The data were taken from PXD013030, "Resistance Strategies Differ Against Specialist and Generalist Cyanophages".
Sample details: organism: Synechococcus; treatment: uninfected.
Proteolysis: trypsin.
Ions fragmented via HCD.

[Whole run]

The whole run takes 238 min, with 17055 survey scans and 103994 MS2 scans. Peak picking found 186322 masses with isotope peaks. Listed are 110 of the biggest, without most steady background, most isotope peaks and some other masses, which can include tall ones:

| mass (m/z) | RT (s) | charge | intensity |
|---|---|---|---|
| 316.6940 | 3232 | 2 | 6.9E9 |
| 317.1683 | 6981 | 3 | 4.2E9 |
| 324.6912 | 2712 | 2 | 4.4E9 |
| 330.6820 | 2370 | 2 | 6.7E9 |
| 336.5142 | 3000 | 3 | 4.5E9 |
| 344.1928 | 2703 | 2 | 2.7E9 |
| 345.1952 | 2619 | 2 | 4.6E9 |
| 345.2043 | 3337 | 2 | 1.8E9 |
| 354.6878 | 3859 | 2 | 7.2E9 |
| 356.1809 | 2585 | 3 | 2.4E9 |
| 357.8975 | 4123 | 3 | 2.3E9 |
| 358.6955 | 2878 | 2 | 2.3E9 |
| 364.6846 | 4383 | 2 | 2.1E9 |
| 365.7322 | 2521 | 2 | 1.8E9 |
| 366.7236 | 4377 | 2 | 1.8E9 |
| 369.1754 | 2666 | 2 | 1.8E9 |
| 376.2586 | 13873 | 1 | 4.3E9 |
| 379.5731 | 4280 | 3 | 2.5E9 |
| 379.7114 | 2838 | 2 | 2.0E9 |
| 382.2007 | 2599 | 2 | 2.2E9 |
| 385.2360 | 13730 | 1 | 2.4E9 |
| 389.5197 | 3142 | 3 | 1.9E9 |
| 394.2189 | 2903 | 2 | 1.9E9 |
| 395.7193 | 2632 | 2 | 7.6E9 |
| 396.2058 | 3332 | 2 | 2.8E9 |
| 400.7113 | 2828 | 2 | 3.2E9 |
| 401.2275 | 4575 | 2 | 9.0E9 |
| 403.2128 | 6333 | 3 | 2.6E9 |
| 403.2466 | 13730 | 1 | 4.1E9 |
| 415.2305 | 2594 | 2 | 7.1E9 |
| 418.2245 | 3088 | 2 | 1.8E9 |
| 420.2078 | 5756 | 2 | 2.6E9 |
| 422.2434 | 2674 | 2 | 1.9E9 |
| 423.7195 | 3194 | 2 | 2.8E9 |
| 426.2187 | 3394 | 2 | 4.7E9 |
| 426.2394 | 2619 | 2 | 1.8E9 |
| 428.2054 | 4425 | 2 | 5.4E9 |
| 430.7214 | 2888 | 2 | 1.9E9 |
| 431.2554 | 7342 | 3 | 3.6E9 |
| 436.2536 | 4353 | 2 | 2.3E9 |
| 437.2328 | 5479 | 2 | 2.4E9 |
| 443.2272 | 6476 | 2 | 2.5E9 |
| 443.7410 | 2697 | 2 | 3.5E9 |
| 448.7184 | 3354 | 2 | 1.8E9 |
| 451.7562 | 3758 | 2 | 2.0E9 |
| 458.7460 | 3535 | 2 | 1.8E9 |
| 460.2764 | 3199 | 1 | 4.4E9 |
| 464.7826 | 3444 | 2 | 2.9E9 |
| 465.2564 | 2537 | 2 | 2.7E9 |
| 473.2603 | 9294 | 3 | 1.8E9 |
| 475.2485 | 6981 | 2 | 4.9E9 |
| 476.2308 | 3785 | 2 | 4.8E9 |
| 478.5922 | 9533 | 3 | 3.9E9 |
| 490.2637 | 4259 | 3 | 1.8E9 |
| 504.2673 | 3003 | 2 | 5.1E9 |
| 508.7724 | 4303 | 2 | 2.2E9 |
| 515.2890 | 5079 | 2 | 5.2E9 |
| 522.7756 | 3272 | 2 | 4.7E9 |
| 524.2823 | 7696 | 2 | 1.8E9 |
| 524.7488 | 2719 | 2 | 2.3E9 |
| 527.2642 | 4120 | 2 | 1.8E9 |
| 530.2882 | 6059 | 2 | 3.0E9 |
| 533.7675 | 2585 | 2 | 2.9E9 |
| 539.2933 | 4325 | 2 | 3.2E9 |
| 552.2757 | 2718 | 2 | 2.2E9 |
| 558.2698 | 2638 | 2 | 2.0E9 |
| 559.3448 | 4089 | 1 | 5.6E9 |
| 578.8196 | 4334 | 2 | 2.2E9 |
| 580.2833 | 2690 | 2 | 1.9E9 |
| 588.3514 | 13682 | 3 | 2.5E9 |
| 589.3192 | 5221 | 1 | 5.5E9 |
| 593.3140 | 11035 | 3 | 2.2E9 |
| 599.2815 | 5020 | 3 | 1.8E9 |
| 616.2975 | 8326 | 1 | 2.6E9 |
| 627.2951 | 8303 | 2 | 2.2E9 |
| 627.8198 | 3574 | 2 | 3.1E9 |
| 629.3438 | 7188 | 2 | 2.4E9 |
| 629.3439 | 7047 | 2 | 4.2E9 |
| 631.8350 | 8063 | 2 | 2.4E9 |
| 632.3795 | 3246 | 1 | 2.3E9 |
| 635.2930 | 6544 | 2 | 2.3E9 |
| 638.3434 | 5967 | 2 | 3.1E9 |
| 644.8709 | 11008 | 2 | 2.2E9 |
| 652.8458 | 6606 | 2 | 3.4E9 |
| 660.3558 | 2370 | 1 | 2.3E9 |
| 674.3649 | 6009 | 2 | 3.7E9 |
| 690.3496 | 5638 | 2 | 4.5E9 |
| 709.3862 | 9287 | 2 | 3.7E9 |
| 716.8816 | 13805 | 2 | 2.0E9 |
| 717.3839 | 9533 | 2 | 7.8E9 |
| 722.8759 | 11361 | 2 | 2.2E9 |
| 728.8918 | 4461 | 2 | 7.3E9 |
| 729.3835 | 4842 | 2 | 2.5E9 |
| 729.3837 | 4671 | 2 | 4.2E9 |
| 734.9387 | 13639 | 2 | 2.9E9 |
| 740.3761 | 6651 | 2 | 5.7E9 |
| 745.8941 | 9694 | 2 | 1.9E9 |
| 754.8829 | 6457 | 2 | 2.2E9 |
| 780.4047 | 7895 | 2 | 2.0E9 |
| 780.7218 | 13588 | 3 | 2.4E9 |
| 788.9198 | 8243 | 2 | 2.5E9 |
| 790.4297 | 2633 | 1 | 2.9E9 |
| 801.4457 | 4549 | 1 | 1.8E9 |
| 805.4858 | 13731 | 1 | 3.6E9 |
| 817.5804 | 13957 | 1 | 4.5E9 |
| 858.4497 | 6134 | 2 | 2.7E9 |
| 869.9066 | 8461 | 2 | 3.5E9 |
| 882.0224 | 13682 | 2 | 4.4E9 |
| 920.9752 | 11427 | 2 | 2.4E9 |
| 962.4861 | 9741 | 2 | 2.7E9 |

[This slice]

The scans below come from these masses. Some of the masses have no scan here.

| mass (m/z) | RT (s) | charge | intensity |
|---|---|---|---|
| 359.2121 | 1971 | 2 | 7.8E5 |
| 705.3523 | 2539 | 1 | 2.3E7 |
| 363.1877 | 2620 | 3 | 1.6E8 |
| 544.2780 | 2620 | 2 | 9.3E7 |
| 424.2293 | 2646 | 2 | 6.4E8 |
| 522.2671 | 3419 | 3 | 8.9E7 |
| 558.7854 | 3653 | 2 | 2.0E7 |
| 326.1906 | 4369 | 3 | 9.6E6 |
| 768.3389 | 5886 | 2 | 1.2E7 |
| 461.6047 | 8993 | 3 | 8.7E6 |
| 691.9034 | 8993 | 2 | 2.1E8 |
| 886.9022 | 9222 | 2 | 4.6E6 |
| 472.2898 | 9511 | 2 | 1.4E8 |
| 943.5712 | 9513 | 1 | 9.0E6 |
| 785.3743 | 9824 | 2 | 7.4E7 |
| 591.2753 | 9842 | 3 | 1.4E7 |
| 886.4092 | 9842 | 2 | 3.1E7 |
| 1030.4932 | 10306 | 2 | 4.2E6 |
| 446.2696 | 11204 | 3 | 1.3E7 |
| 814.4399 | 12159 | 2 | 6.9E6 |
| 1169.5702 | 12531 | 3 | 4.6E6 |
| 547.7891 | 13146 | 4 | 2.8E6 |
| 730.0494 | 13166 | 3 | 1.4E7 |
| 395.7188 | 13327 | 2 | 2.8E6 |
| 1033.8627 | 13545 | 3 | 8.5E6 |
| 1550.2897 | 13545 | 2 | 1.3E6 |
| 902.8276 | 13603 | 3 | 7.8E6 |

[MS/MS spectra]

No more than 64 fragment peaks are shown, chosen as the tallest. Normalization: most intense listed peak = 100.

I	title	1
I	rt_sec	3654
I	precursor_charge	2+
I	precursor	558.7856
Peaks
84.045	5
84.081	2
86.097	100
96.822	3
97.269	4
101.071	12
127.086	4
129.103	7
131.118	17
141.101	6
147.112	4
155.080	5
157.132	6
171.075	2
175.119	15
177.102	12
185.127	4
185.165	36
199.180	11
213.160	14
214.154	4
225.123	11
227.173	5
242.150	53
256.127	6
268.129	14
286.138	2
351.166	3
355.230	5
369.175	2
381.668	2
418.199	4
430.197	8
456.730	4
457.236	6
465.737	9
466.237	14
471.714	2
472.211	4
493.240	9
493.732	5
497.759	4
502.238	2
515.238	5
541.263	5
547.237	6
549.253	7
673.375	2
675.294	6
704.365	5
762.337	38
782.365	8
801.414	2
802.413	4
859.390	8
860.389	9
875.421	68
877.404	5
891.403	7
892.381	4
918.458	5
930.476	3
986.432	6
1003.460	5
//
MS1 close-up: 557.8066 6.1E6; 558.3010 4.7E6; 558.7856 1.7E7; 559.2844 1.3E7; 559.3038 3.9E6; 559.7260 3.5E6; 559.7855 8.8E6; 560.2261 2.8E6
Best match: IQLSQEQDR
Estimated confidence: 99%
Assigned peaks: 86.10 is immonium L/I | 875.42 is y7 | 242.15 is b2 | 762.34 is y6 | 175.12 is y1 | 101.07 is immonium Q | 225.12 is b2-NH3 | 493.24 is y8-H2O^2 | 675.29 is y5 | 986.43 is y8-NH3 | 547.24 is y4 | 457.24 is internal QLSQ | 355.23 is b3 | 1003.46 is y8 | 493.73 is y8-NH3^2 | 84.05 is immonium E-H2O | 418.20 is y3 | 214.15 is a2 | 502.24 is y8^2 | 381.67 is y6^2

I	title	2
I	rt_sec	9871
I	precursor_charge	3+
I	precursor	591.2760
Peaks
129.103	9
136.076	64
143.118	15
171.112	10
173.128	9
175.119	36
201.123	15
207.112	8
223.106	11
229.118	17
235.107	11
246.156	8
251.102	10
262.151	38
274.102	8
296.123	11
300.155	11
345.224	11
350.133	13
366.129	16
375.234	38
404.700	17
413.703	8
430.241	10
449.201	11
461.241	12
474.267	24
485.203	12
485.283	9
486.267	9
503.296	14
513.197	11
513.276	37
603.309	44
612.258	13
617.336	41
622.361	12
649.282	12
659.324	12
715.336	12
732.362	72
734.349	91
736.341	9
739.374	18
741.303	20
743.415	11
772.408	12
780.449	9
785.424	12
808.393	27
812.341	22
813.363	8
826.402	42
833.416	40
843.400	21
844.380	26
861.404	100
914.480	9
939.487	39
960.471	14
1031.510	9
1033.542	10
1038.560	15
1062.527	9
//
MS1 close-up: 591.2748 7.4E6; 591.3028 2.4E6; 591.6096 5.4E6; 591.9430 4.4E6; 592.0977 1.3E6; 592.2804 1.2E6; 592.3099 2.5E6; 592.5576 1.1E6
Best match: YSDFVEAVEDNQISR
Estimated confidence: 99%
Assigned peaks: 861.40 is y7 | 732.36 is y6 | 136.08 is immonium Y | 617.34 is y5 | 262.15 is y2 | 375.23 is y3 | 175.12 is y1 | 844.38 is y7-NH3 | 812.34 is b7 | 843.40 is y7-H2O | 741.30 is b6 | 229.12 is internal VE | 366.13 is b3 | 201.12 is internal IS | 143.12 is internal AV-CO | 503.30 is y4 | 960.47 is y8 | 350.13 is internal SDF | 485.20 is a4 | 715.34 is y6-NH3 | 513.20 is b4 | 449.20 is internal SDFV | 223.11 is a2 | 300.16 is internal VEA | 251.10 is b2 | 171.11 is internal AV | 173.13 is internal IS-CO | 1031.51 is y9 | 485.28 is y4-H2O | 486.27 is y4-NH3
Apparently also in the isolation window: RENLPESLVMEEVAR (3+), giving 246.16 is y2 | 345.22 is y3 | 474.27 is y4 | 513.28 is b4 | 603.31 is y5 | 734.35 is y6 | 739.37 is b6 | 826.40 is b7 | 833.42 is y7 | 939.49 is b8 | 1038.56 is b9

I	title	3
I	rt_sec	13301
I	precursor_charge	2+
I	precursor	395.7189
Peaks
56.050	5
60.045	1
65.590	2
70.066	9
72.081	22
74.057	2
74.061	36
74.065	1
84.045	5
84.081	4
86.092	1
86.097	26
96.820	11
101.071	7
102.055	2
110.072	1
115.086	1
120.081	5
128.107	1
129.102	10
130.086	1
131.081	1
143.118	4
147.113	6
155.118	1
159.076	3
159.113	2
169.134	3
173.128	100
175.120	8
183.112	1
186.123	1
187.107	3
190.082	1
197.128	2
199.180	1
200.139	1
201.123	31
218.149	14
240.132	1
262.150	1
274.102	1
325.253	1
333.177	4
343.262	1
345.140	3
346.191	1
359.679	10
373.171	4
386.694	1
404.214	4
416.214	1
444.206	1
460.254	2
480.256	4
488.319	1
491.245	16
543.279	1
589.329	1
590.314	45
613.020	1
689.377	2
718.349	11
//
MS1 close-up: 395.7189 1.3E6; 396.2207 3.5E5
Best match: TVVSADAK
Estimated confidence: 99%
Assigned peaks: 173.13 is a2 | 590.31 is y6 | 74.06 is a1 | 201.12 is b2 | 72.08 is immonium V | 491.25 is y5 | 218.15 is y2 | 129.10 is y1-H2O | 147.11 is y1 | 404.21 is y4 | 84.08 is immonium K-NH3 | 333.18 is y3 | 373.17 is internal VSAD | 187.11 is internal VS | 345.14 is internal SADA | 159.08 is internal SA | 159.11 is internal VS-CO | 689.38 is y7 | 274.10 is internal SAD | 130.09 is y1-NH3 | 200.14 is y2-H2O | 183.11 is b2-H2O | 60.05 is immonium S | 131.08 is internal SA-CO

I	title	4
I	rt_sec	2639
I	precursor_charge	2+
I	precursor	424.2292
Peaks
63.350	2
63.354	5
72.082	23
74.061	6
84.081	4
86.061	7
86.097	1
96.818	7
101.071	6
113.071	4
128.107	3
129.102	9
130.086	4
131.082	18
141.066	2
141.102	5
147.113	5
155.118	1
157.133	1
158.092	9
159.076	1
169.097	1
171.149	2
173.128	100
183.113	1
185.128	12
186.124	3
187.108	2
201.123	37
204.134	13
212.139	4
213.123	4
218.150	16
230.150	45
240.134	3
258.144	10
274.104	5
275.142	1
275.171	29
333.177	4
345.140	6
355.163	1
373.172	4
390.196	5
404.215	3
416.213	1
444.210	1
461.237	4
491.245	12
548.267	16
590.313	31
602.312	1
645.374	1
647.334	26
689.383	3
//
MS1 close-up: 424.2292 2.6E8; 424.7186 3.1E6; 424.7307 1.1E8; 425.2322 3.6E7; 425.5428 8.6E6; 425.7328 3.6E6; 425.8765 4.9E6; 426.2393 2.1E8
Best match: none found

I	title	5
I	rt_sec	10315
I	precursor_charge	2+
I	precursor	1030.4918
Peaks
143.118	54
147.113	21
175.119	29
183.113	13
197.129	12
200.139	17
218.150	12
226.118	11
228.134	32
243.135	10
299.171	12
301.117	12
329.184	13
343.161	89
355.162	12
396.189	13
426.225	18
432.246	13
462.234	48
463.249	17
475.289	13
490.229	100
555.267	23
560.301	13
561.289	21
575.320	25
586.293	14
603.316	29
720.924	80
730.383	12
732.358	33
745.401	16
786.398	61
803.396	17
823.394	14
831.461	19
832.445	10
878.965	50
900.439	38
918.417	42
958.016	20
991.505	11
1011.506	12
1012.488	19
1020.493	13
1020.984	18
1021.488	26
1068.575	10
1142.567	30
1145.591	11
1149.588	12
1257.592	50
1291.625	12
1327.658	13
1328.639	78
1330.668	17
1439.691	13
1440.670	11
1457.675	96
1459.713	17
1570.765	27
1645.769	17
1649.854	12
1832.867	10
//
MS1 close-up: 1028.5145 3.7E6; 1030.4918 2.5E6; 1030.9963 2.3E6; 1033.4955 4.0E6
Best match: [Carbamidomethyl]-LGDFIEADIENPEQDVAK
Estimated confidence: 70%
Assigned peaks: 490.23 is b4 | 1457.68 is y13 | 343.16 is b3 | 1328.64 is y12 | 786.40 is y7 | 143.12 is a1 | 1257.59 is y11 | 462.23 is a4 | 918.42 is b8 | 900.44 is y8 | 732.36 is b6 | 228.13 is b2 | 1142.57 is y10 | 603.32 is b5 | 1570.77 is y14 | 1021.49 is p-H2O^2 | 575.32 is a5 | 147.11 is y1 | 200.14 is a2 | 803.40 is b7 | 560.30 is y5 | 432.25 is y4 | 355.16 is internal PEQ | 218.15 is y2 | 243.14 is internal IE | 1832.87 is y16

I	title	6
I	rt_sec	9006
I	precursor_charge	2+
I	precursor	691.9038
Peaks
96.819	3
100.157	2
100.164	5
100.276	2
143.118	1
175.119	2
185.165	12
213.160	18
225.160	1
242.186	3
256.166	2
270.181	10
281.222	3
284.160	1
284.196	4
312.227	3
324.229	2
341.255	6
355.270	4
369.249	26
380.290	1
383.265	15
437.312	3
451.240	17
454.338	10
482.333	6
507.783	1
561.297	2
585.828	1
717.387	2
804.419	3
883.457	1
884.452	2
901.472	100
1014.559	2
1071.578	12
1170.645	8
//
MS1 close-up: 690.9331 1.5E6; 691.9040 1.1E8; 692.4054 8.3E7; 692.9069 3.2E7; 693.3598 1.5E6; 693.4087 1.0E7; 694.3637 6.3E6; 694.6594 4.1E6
Best match: LVVGIPSGVTGVER
Estimated confidence: 99%
Assigned peaks: 901.47 is y9 | 369.25 is b4 | 213.16 is b2 | 451.24 is y9^2 | 1071.58 is y11 | 185.17 is a2 | 454.34 is a5 | 270.18 is internal VGI | 1170.65 is y12 | 341.26 is a4 | 482.33 is b5 | 312.23 is b3 | 804.42 is y8 | 717.39 is y7 | 175.12 is y1 | 256.17 is internal VVG | 884.45 is y9-NH3 | 1014.56 is y10 | 561.30 is y5 | 507.78 is y10^2 | 585.83 is y12^2 | 883.46 is y9-H2O

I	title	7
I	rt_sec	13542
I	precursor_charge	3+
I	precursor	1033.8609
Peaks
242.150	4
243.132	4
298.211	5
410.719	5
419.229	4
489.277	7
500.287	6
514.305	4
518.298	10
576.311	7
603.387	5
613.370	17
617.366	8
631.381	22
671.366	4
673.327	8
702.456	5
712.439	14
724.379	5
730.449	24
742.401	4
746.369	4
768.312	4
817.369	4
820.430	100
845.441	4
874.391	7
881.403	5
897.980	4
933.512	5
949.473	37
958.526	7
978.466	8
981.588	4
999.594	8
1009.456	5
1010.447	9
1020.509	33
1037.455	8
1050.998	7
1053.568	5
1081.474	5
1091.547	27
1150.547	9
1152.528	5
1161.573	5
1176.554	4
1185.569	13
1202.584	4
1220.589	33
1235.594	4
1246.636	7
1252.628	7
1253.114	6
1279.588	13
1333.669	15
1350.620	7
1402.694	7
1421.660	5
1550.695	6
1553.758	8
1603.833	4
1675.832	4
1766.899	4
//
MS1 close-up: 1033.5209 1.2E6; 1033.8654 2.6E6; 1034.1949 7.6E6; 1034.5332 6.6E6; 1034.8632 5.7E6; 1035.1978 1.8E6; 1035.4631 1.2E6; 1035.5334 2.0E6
Best match: LVTFGIVPTAPETGYGYIEAAEPFSGGSLR
Estimated confidence: 90%
Assigned peaks: 820.43 is y8 | 949.47 is y9 | 1020.51 is y10 | 1220.59 is y12 | 1091.55 is y11 | 730.45 is b7 | 631.38 is b6 | 613.37 is b6-H2O | 1333.67 is y13 | 712.44 is b7-H2O | 1185.57 is y23^2 | 518.30 is b5 | 1553.76 is y15 | 999.59 is b10 | 489.28 is y5 | 1051.00 is y20^2 | 576.31 is y6 | 500.29 is b5-H2O | 702.46 is a7 | 603.39 is a6 | 410.72 is y8^2 | 419.23 is internal TFGI | 1603.83 is b16 | 1176.55 is y23-H2O^2 | 1202.58 is y12-H2O | 243.13 is internal IE | 1766.90 is b17

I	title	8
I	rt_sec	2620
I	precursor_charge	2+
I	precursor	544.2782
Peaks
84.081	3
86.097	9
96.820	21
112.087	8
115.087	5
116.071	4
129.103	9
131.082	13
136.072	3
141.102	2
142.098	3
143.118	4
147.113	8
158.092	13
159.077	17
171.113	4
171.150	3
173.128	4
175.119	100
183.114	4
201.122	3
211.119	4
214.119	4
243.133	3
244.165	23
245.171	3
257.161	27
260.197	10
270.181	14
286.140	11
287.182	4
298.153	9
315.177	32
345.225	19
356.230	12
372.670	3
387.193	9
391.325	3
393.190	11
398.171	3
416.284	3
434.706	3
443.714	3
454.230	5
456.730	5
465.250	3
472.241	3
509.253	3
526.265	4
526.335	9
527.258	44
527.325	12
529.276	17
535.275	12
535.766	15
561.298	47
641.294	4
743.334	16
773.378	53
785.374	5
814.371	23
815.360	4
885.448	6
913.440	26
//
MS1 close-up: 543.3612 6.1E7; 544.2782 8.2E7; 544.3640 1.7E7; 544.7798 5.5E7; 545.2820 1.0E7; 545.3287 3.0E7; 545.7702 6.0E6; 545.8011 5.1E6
Best match: SARPDSEAVR
Estimated confidence: 99%
Assigned peaks: 175.12 is y1 | 773.38 is y7 | 561.30 is y5 | 527.26 is b5 | 315.18 is b3 | 257.16 is y2-NH3 | 913.44 is b9 | 814.37 is b8 | 345.23 is y3 | 159.08 is b2 | 743.33 is b7 | 535.77 is p-NH3^2 | 131.08 is a2 | 158.09 is y1-NH3 | 535.28 is p-H2O^2 | 387.19 is y7^2 | 298.15 is b3-NH3 | 112.09 is immonium R-NH3 | 885.45 is a9 | 456.73 is y8-NH3^2 | 171.11 is internal AV | 287.18 is a3 | 143.12 is internal AV-CO | 509.25 is b5-H2O

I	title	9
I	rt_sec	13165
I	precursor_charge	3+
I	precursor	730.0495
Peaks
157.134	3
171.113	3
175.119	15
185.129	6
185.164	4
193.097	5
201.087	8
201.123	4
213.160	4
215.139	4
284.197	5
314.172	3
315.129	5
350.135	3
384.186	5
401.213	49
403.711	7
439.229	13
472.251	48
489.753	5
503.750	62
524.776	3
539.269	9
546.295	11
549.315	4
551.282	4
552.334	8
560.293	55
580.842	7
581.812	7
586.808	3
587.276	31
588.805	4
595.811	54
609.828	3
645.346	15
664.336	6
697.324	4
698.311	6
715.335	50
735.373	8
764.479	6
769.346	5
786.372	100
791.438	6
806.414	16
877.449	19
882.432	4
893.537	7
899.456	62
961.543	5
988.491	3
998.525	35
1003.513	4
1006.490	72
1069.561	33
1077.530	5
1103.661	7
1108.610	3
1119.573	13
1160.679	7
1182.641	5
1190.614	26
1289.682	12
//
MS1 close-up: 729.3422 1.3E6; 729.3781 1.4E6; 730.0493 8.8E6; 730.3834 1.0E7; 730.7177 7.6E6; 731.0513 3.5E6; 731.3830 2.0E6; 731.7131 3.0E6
Best match: LGHGLADAAAEIAVLAQDAPER
Estimated confidence: 99%
Assigned peaks: 786.37 is y7 | 1006.49 is b11 | 503.75 is b11^2 | 899.46 is y8 | 560.29 is b12^2 | 595.81 is b13^2 | 715.34 is y6 | 401.21 is y3 | 472.25 is y4 | 998.53 is y9 | 1069.56 is y10 | 587.28 is y5 | 1190.61 is b13 | 877.45 is b10 | 806.41 is b9 | 645.35 is b14^2 | 175.12 is y1 | 1119.57 is b12 | 439.23 is b10^2 | 1289.68 is b14 | 735.37 is b8 | 201.09 is internal AE | 403.71 is b9^2 | 185.13 is internal LA | 664.34 is b7 | 698.31 is y6-NH3 | 1182.64 is y11 | 384.19 is y3-NH3 | 315.13 is internal AQD | 284.20 is internal IAV | 769.35 is y7-NH3 | 697.32 is y6-H2O | 549.32 is b6 | 185.16 is internal VL-CO | 882.43 is y8-NH3 | 213.16 is internal VL | 551.28 is b12-H2O^2 | 314.17 is internal AEI | 157.13 is internal LA-CO | 171.11 is b2 | 586.81 is b13-H2O^2 | 988.49 is b11-H2O

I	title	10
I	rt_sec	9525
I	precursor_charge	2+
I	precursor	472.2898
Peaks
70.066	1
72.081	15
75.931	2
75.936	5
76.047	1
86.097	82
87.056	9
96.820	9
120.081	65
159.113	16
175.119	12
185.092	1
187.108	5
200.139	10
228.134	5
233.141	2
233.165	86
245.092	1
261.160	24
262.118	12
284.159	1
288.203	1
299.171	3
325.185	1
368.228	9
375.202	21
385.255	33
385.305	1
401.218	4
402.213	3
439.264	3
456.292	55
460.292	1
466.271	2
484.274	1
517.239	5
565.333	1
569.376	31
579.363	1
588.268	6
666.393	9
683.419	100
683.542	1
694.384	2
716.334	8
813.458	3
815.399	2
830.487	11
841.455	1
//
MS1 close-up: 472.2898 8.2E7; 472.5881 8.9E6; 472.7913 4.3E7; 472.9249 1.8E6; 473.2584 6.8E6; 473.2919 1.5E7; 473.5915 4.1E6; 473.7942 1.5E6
Best match: LFNLAPLR
Estimated confidence: 99%
Assigned peaks: 683.42 is y6 | 233.17 is a2 | 86.10 is immonium L/I | 120.08 is immonium F | 456.29 is y4 | 385.26 is y3 | 569.38 is y5 | 261.16 is b2 | 375.20 is b3 | 262.12 is internal FN | 175.12 is y1 | 830.49 is y7 | 200.14 is internal NL-CO | 87.06 is immonium N | 368.23 is y3-NH3 | 666.39 is y6-NH3 | 228.13 is internal NL | 299.17 is internal NLA | 813.46 is y7-NH3 | 439.26 is y4-NH3 | 70.07 is immonium P | 288.20 is y2

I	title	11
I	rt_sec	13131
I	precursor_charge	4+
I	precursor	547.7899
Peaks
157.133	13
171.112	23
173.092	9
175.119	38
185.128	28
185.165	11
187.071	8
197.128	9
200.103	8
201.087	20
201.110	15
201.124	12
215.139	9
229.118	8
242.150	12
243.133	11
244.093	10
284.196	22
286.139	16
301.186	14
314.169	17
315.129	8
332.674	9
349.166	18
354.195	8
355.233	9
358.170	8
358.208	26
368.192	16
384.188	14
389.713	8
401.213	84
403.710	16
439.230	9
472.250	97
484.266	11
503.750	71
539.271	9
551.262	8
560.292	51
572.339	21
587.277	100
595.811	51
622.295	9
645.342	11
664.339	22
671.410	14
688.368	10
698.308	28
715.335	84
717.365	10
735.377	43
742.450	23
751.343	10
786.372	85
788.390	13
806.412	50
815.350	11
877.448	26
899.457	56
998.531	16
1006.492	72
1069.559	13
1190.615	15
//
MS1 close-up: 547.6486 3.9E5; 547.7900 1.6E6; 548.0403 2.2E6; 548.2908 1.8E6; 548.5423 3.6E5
Same neutral mass as scan 9, at another charge. Recurring here: that scan's y3, y4, y5, y6, y7, y8, y9 and y10.
Best match: LGHGLADAAAEIAVLAQDAPER
Estimated confidence: 99%
Assigned peaks: 587.28 is y5 | 472.25 is y4 | 786.37 is y7 | 401.21 is y3 | 715.34 is y6 | 1006.49 is b11 | 503.75 is b11^2 | 899.46 is y8 | 595.81 is b13^2 | 560.29 is b12^2 | 806.41 is b9 | 735.38 is b8 | 175.12 is y1 | 185.13 is internal LA | 698.31 is y6-NH3 | 877.45 is b10 | 171.11 is b2 | 284.20 is internal IAV | 664.34 is b7 | 201.09 is internal AE | 349.17 is y6-H2O^2 | 314.17 is internal AEI | 998.53 is y9 | 403.71 is b9^2 | 368.19 is b8^2 | 1190.62 is b13 | 201.11 is y3^2 | 384.19 is y3-NH3 | 1069.56 is y10 | 157.13 is internal LA-CO | 242.15 is internal GLA | 645.34 is b14^2 | 243.13 is internal EI | 717.37 is b8-H2O | 244.09 is internal QD | 215.14 is internal EI-CO | 332.67 is b7^2 | 355.23 is internal AVLA | 439.23 is b10^2 | 173.09 is internal AE-CO | 358.17 is y6^2 | 200.10 is internal AQ | 315.13 is internal AQD | 187.07 is internal AD

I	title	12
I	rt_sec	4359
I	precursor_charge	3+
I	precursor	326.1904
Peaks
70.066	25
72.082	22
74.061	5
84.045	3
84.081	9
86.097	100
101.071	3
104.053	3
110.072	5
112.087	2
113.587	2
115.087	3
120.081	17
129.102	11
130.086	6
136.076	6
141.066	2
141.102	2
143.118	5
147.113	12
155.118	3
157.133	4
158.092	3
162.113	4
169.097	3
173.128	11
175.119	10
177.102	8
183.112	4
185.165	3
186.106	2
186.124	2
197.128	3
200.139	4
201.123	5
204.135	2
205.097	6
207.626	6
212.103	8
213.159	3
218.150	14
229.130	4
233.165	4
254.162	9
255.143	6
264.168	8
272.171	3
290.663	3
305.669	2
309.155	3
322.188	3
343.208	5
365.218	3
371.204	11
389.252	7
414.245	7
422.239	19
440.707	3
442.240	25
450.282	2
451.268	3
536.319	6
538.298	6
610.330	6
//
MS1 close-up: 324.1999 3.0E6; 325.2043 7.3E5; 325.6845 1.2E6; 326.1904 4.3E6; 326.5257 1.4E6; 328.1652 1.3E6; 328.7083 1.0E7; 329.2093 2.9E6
Best match: VRDALGFAK
Estimated confidence: 99%
Assigned peaks: 86.10 is immonium L/I | 442.24 is b4 | 72.08 is immonium V | 422.24 is y4 | 120.08 is b2-NH3^2 | 218.15 is y2 | 147.11 is y1 | 371.20 is b3 | 129.10 is y1-H2O | 84.08 is immonium K-NH3 | 177.10 is b3-H2O^2 | 414.25 is a4 | 205.10 is internal GF | 130.09 is y1-NH3 | 538.30 is b5-NH3 | 201.12 is y2-NH3 | 343.21 is a3 | 74.06 is y1^2 | 200.14 is y2-H2O | 183.11 is y3^2 | 365.22 is y3 | 112.09 is immonium R-NH3 | 186.11 is b3^2

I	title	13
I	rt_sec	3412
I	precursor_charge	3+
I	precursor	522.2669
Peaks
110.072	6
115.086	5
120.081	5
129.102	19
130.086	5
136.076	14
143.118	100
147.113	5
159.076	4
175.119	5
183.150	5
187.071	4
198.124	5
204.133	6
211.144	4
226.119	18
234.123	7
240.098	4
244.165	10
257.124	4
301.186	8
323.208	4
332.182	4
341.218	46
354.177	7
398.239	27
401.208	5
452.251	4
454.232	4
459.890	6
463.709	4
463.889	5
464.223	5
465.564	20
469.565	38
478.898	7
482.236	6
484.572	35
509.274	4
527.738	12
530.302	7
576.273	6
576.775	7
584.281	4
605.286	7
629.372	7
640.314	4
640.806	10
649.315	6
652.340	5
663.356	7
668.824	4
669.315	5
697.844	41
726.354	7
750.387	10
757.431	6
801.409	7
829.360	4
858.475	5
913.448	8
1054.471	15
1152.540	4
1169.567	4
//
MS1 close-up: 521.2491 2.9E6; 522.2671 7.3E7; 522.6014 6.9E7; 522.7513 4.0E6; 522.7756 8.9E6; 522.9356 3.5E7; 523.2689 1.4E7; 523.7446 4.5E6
Best match: no peptide assigned

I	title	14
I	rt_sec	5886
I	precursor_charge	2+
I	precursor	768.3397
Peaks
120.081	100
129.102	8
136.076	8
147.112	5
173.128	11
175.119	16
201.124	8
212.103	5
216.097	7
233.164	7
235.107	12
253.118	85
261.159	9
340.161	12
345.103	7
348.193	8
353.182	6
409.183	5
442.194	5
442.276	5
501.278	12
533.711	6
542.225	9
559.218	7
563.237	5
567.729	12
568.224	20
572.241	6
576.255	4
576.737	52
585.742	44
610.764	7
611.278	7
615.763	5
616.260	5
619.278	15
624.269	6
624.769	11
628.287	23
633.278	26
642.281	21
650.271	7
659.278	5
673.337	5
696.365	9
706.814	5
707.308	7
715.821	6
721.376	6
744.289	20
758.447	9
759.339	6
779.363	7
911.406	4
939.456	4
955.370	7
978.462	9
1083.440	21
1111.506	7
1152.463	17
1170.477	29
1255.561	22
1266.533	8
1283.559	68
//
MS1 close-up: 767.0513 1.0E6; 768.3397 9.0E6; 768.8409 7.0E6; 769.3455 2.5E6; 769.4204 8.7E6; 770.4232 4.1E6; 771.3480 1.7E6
Best match: GDGDQDRPNQSIFS
Estimated confidence: 99%
Assigned peaks: 120.08 is immonium F | 253.12 is y2 | 1283.56 is b12 | 576.74 is b11-H2O^2 | 585.74 is b11^2 | 1170.48 is b11 | 633.28 is b12-H2O^2 | 1255.56 is a12 | 642.28 is b12^2 | 1083.44 is b10 | 744.29 is b7 | 1152.46 is b11-H2O | 340.16 is internal PNQ | 235.11 is y2-H2O | 173.13 is internal SI-CO | 261.16 is internal IF | 542.23 is b10^2 | 1266.53 is b12-NH3 | 348.19 is y3-H2O | 201.12 is internal SI | 233.16 is internal IF-CO | 707.31 is b13-NH3^2 | 345.10 is b4 | 216.10 is internal QS | 715.82 is b13^2 | 759.34 is p-H2O^2 | 533.71 is b10-NH3^2 | 706.81 is b13-H2O^2 | 212.10 is internal PN

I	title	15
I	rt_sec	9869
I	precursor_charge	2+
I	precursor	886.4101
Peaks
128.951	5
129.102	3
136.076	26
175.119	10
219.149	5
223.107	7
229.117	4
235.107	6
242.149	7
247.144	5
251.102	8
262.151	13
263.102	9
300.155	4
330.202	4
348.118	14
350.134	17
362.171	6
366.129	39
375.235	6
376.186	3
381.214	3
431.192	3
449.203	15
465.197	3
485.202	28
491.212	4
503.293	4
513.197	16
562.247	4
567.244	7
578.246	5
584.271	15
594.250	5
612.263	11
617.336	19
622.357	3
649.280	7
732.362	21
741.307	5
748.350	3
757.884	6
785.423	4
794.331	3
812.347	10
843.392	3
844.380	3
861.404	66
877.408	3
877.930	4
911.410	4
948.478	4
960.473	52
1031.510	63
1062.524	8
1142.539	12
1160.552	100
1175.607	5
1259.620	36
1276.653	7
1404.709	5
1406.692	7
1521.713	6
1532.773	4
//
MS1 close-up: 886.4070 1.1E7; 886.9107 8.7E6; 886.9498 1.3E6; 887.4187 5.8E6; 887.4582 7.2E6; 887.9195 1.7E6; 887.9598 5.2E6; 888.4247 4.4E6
Same neutral mass as scan 2, at another charge and at about the same time. Recurring here: that scan's y2, y3, y4, y5, y6, y7, y8 and y9.
Best match: YSDFVEAVEDNQISR
Estimated confidence: 99%
Assigned peaks: 1160.55 is y10 | 861.40 is y7 | 1031.51 is y9 | 960.47 is y8 | 366.13 is b3 | 1259.62 is y11 | 485.20 is a4 | 136.08 is immonium Y | 732.36 is y6 | 617.34 is y5 | 350.13 is internal SDF | 513.20 is b4 | 449.20 is internal SDFV | 584.27 is a5 | 348.12 is b3-H2O | 262.15 is y2 | 1142.54 is y10-H2O | 612.26 is b5 | 812.35 is b7 | 175.12 is y1 | 263.10 is internal DF | 251.10 is b2 | 223.11 is a2 | 1406.69 is y12 | 242.15 is internal QI | 235.11 is internal DF-CO | 362.17 is internal DFV | 1521.71 is y13 | 375.24 is y3 | 741.31 is b6 | 219.15 is internal FV-CO | 247.14 is internal FV | 594.25 is b5-H2O | 503.29 is y4 | 229.12 is internal VE | 300.16 is internal VEA | 491.21 is internal DFVE | 911.41 is b8 | 376.19 is internal FVE | 843.39 is y7-H2O | 877.41 is p-H2O^2 | 844.38 is y7-NH3 | 794.33 is b7-H2O

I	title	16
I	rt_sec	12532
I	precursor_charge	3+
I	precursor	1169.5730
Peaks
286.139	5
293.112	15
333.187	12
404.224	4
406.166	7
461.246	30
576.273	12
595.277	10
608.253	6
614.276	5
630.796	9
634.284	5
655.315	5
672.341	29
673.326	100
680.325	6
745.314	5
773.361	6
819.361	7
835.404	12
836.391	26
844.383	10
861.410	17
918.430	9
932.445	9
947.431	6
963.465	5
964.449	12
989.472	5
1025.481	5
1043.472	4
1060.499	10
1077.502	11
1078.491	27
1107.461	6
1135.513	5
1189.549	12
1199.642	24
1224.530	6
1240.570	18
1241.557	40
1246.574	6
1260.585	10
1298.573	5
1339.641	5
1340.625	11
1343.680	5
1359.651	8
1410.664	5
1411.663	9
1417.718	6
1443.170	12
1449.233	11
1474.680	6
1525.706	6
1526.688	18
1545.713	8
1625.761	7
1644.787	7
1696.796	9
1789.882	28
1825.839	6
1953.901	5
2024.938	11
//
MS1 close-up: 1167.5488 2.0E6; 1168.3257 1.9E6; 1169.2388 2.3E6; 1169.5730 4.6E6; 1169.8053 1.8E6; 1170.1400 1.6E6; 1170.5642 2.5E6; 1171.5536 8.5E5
Best match: YELSDPDEGTPPVLATTPIFDM[Oxidation]DLPQRLETK with an M+2 precursor
Estimated confidence: 50%
Assigned peaks: 672.34 is y11-H2O^2 | 1199.64 is y21^2 | 293.11 is b2 | 1449.23 is y26^2 | 1107.46 is b10 | 608.25 is b5 | 1343.68 is y11-H2O

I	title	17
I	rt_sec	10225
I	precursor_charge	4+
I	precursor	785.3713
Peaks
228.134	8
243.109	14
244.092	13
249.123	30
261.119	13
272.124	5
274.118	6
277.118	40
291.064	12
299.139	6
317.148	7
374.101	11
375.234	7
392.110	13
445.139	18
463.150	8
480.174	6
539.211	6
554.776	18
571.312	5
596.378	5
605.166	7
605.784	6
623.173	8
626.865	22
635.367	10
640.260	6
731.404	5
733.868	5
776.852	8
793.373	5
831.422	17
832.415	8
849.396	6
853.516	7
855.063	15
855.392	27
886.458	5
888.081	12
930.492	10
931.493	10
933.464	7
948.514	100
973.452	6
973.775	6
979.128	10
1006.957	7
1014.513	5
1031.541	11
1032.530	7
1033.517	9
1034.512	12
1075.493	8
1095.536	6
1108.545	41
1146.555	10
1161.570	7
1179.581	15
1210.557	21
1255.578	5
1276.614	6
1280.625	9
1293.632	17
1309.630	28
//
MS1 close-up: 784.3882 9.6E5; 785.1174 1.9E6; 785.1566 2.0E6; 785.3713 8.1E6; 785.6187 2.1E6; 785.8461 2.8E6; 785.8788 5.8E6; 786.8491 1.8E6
Best match: TTSWVWNLHANAHDFDAHTSDLQEVSR with an M+1 precursor
Estimated confidence: 85%
Assigned peaks: 855.39 is y22^3 13C | 855.06 is y22^3 | 888.08 is y23^3 | 1034.51 is y9 | 979.13 is y25^3 | 1075.49 is y19^2 | 933.46 is y8 | 1006.96 is y18^2 | 272.12 is b3-H2O | 731.40 is y6

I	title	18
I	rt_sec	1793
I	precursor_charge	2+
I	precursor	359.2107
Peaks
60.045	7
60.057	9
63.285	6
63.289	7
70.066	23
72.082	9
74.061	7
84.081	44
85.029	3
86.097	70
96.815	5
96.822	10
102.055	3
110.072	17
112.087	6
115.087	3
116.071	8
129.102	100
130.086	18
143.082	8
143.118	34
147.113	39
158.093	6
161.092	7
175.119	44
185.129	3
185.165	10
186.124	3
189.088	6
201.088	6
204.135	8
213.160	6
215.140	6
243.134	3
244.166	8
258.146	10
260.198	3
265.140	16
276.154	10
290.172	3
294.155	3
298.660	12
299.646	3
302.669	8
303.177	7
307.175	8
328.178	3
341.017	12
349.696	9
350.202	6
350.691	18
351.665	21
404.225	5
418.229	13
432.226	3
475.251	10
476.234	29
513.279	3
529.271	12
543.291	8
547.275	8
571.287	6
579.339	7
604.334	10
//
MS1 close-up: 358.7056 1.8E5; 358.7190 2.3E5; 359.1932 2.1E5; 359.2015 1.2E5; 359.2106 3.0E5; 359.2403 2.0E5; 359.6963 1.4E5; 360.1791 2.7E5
Best match: LASGELK
Estimated confidence: 80%
Assigned peaks: 129.10 is y1-H2O | 86.10 is immonium L/I | 84.08 is immonium K-NH3 | 147.11 is y1 | 130.09 is y1-NH3 | 604.33 is y6 | 258.15 is y5-H2O^2 | 244.17 is a3 | 302.67 is y6^2 | 60.05 is immonium S | 350.20 is p-H2O^2 | 260.20 is y2 | 102.06 is immonium E | 294.16 is y6-NH3^2 | 185.13 is b2

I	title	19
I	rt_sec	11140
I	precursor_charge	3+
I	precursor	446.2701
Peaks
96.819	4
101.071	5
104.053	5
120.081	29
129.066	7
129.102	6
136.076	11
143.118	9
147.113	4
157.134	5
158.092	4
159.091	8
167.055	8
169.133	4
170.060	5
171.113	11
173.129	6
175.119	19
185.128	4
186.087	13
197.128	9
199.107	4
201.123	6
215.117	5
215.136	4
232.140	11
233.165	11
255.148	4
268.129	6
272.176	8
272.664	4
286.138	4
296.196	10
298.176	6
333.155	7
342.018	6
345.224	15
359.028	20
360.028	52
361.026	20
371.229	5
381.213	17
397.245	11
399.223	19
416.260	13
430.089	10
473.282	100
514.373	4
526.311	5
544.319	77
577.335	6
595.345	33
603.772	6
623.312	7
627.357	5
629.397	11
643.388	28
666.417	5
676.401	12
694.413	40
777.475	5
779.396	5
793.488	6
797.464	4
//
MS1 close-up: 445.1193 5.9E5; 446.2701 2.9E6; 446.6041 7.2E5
Best match: TPSIPVVVAGALGR
Estimated confidence: 99%
Assigned peaks: 473.28 is y5 | 544.32 is y6 | 694.41 is b7 | 595.35 is b6 | 643.39 is y7 | 399.22 is b4 | 175.12 is y1 | 381.21 is b4-H2O | 345.22 is y3 | 416.26 is y4 | 676.40 is b7-H2O | 171.11 is a2 | 232.14 is y2 | 397.25 is internal SIPV | 296.20 is internal PVV | 197.13 is internal PV | 129.07 is internal AG | 793.49 is b8 | 298.18 is internal PSI | 577.34 is b6-H2O | 173.13 is internal SI-CO | 268.13 is b3-H2O | 201.12 is internal SI | 157.13 is internal AL-CO | 666.42 is a7 | 101.07 is internal AG-CO | 371.23 is a4 | 169.13 is internal PV-CO | 286.14 is b3 | 199.11 is b2 | 158.09 is y1-NH3 | 272.66 is y6^2 | 185.13 is internal AL

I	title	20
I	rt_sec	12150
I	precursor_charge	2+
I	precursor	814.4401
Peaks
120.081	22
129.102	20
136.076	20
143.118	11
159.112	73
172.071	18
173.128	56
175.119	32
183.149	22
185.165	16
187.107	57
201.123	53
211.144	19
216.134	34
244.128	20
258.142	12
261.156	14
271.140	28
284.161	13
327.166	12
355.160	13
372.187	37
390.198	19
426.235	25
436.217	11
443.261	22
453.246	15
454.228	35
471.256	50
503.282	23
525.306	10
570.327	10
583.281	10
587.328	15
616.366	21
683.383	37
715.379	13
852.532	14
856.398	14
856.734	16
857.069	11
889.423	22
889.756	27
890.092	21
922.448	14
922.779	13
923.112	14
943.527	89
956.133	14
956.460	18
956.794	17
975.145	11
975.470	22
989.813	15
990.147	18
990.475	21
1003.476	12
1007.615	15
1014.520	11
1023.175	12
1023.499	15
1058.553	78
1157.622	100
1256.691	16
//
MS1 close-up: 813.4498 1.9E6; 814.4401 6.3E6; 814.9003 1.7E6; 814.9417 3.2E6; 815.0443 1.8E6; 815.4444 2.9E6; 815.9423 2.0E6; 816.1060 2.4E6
Best match: SLGNVVDPMVIIEGGK
Estimated confidence: 99%
Assigned peaks: 1157.62 is y11 | 943.53 is y9 | 1058.55 is y10 | 187.11 is y2-NH3 | 173.13 is a2 | 201.12 is b2 | 471.26 is b5 | 372.19 is b4 | 683.38 is internal PMVIIE | 454.23 is b5-NH3 | 271.14 is internal GNV | 503.28 is y5 | 443.26 is a5 | 616.37 is y6 | 129.10 is y1-H2O | 244.13 is y3-NH3 | 390.20 is y4 | 172.07 is internal GN | 1256.69 is y12 | 453.25 is b5-H2O | 261.16 is y3 | 355.16 is b4-NH3 | 258.14 is b3 | 570.33 is b6

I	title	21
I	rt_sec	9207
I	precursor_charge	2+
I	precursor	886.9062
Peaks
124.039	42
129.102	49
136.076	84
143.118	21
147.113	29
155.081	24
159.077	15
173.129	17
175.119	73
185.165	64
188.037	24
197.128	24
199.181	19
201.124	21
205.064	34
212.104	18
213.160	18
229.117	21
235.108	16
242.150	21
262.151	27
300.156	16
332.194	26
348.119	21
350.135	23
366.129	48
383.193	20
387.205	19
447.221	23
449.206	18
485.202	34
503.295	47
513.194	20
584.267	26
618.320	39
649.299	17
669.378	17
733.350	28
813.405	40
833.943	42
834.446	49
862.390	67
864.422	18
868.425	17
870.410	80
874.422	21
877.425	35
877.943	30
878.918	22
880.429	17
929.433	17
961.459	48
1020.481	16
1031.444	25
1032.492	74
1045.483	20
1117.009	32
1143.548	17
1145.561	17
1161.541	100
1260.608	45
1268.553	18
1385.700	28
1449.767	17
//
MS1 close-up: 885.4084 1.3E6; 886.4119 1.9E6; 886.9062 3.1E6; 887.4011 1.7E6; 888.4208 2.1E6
Relative to scan 2, the neutral mass is about 0.99 Da heavier. The peaks in common include that scan's b3, b4, y1, y2 and y4. Shifted by that mass: that scan's y5 to 618.32, y6 to 733.35, y7 to 862.39, y8 to 961.46, y9 to 1032.49.
Best match: YSDFVEAVEDN[Deamidated]QISR
Estimated confidence: 95%
Assigned peaks: 1161.54 is y10 | 136.08 is immonium Y | 1032.49 is y9 | 175.12 is y1 | 862.39 is y7 | 961.46 is y8 | 366.13 is b3 | 503.30 is y4 | 1260.61 is y11 | 618.32 is y5 | 485.20 is a4 | 733.35 is y6 | 262.15 is y2 | 350.14 is internal SDF | 447.22 is internal FVEA | 348.12 is b3-H2O | 513.19 is b4 | 449.21 is internal SDFV | 300.16 is internal VEA

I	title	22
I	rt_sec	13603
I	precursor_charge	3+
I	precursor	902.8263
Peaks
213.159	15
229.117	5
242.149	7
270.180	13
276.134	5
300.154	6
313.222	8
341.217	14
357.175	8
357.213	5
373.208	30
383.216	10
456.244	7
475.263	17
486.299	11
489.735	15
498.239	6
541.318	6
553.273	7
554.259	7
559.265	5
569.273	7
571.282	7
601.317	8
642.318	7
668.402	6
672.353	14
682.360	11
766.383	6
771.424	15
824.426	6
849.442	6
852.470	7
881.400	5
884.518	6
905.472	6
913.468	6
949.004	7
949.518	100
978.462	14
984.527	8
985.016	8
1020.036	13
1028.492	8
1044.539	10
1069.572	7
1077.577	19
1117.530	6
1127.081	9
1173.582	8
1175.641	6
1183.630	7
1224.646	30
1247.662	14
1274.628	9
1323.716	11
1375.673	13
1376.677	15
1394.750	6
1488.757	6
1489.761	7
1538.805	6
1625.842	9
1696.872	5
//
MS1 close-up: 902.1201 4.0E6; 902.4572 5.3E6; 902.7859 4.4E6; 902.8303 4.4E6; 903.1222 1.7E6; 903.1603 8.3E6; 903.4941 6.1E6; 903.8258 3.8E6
Best match: LVGALDVAASLASGSAVFQPGLLADAHR
Estimated confidence: 99%
Assigned peaks: 949.52 is y9 | 1224.65 is y11 | 1077.58 is y10 | 475.26 is y9^2 | 213.16 is b2 | 341.22 is b4 | 1247.66 is y26^2 | 270.18 is b3 | 1020.04 is y21^2 | 682.36 is y6 | 1323.72 is y12 | 383.22 is y3 | 1127.08 is y23^2 | 1625.84 is y16 | 313.22 is a4 | 984.53 is y20^2 | 357.18 is internal GALD | 242.15 is internal GAL | 949.00 is y19^2 | 1069.57 is y22^2 | 852.47 is y8 | 569.27 is y5 | 1183.63 is y24^2 | 1394.75 is y13 | 668.40 is b7 | 300.15 is internal ALD | 498.24 is y4 | 1538.81 is y15 | 1696.87 is y17 | 276.13 is y5-H2O^2 | 229.12 is internal LD

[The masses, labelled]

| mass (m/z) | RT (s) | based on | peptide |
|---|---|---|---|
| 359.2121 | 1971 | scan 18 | LASGELK (uncertain) |
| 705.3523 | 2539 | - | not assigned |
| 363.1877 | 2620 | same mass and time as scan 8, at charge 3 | SARPDSEAVR |
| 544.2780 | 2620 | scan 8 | SARPDSEAVR |
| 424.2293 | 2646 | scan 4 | not assigned |
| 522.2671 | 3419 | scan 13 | not assigned |
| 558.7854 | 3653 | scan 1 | IQLSQEQDR |
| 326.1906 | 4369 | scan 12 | VRDALGFAK |
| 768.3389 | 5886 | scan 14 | GDGDQDRPNQSIFS |
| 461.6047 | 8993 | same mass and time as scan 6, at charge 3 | LVVGIPSGVTGVER |
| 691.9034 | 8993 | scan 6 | LVVGIPSGVTGVER |
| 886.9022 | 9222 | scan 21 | YSDFVEAVEDN[Deamidated]QISR |
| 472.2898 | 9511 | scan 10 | LFNLAPLR |
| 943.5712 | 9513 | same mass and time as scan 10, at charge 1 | LFNLAPLR |
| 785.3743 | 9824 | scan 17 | TTSWVWNLHANAHDFDAHTSDLQEVSR with an M+1 precursor |
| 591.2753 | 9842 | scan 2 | YSDFVEAVEDNQISR |
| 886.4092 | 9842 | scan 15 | YSDFVEAVEDNQISR |
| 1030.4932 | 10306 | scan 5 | [Carbamidomethyl]-LGDFIEADIENPEQDVAK (uncertain) |
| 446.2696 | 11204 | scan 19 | TPSIPVVVAGALGR |
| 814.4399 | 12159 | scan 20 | SLGNVVDPMVIIEGGK |
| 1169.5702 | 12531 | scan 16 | YELSDPDEGTPPVLATTPIFDM[Oxidation]DLPQRLETK with an M+2 precursor (only a guess) |
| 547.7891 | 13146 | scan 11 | LGHGLADAAAEIAVLAQDAPER |
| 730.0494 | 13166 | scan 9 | LGHGLADAAAEIAVLAQDAPER |
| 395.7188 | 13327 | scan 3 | TVVSADAK |
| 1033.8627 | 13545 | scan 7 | LVTFGIVPTAPETGYGYIEAAEPFSGGSLR |
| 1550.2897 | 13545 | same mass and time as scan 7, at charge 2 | LVTFGIVPTAPETGYGYIEAAEPFSGGSLR |
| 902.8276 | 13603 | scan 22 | LVGALDVAASLASGSAVFQPGLLADAHR |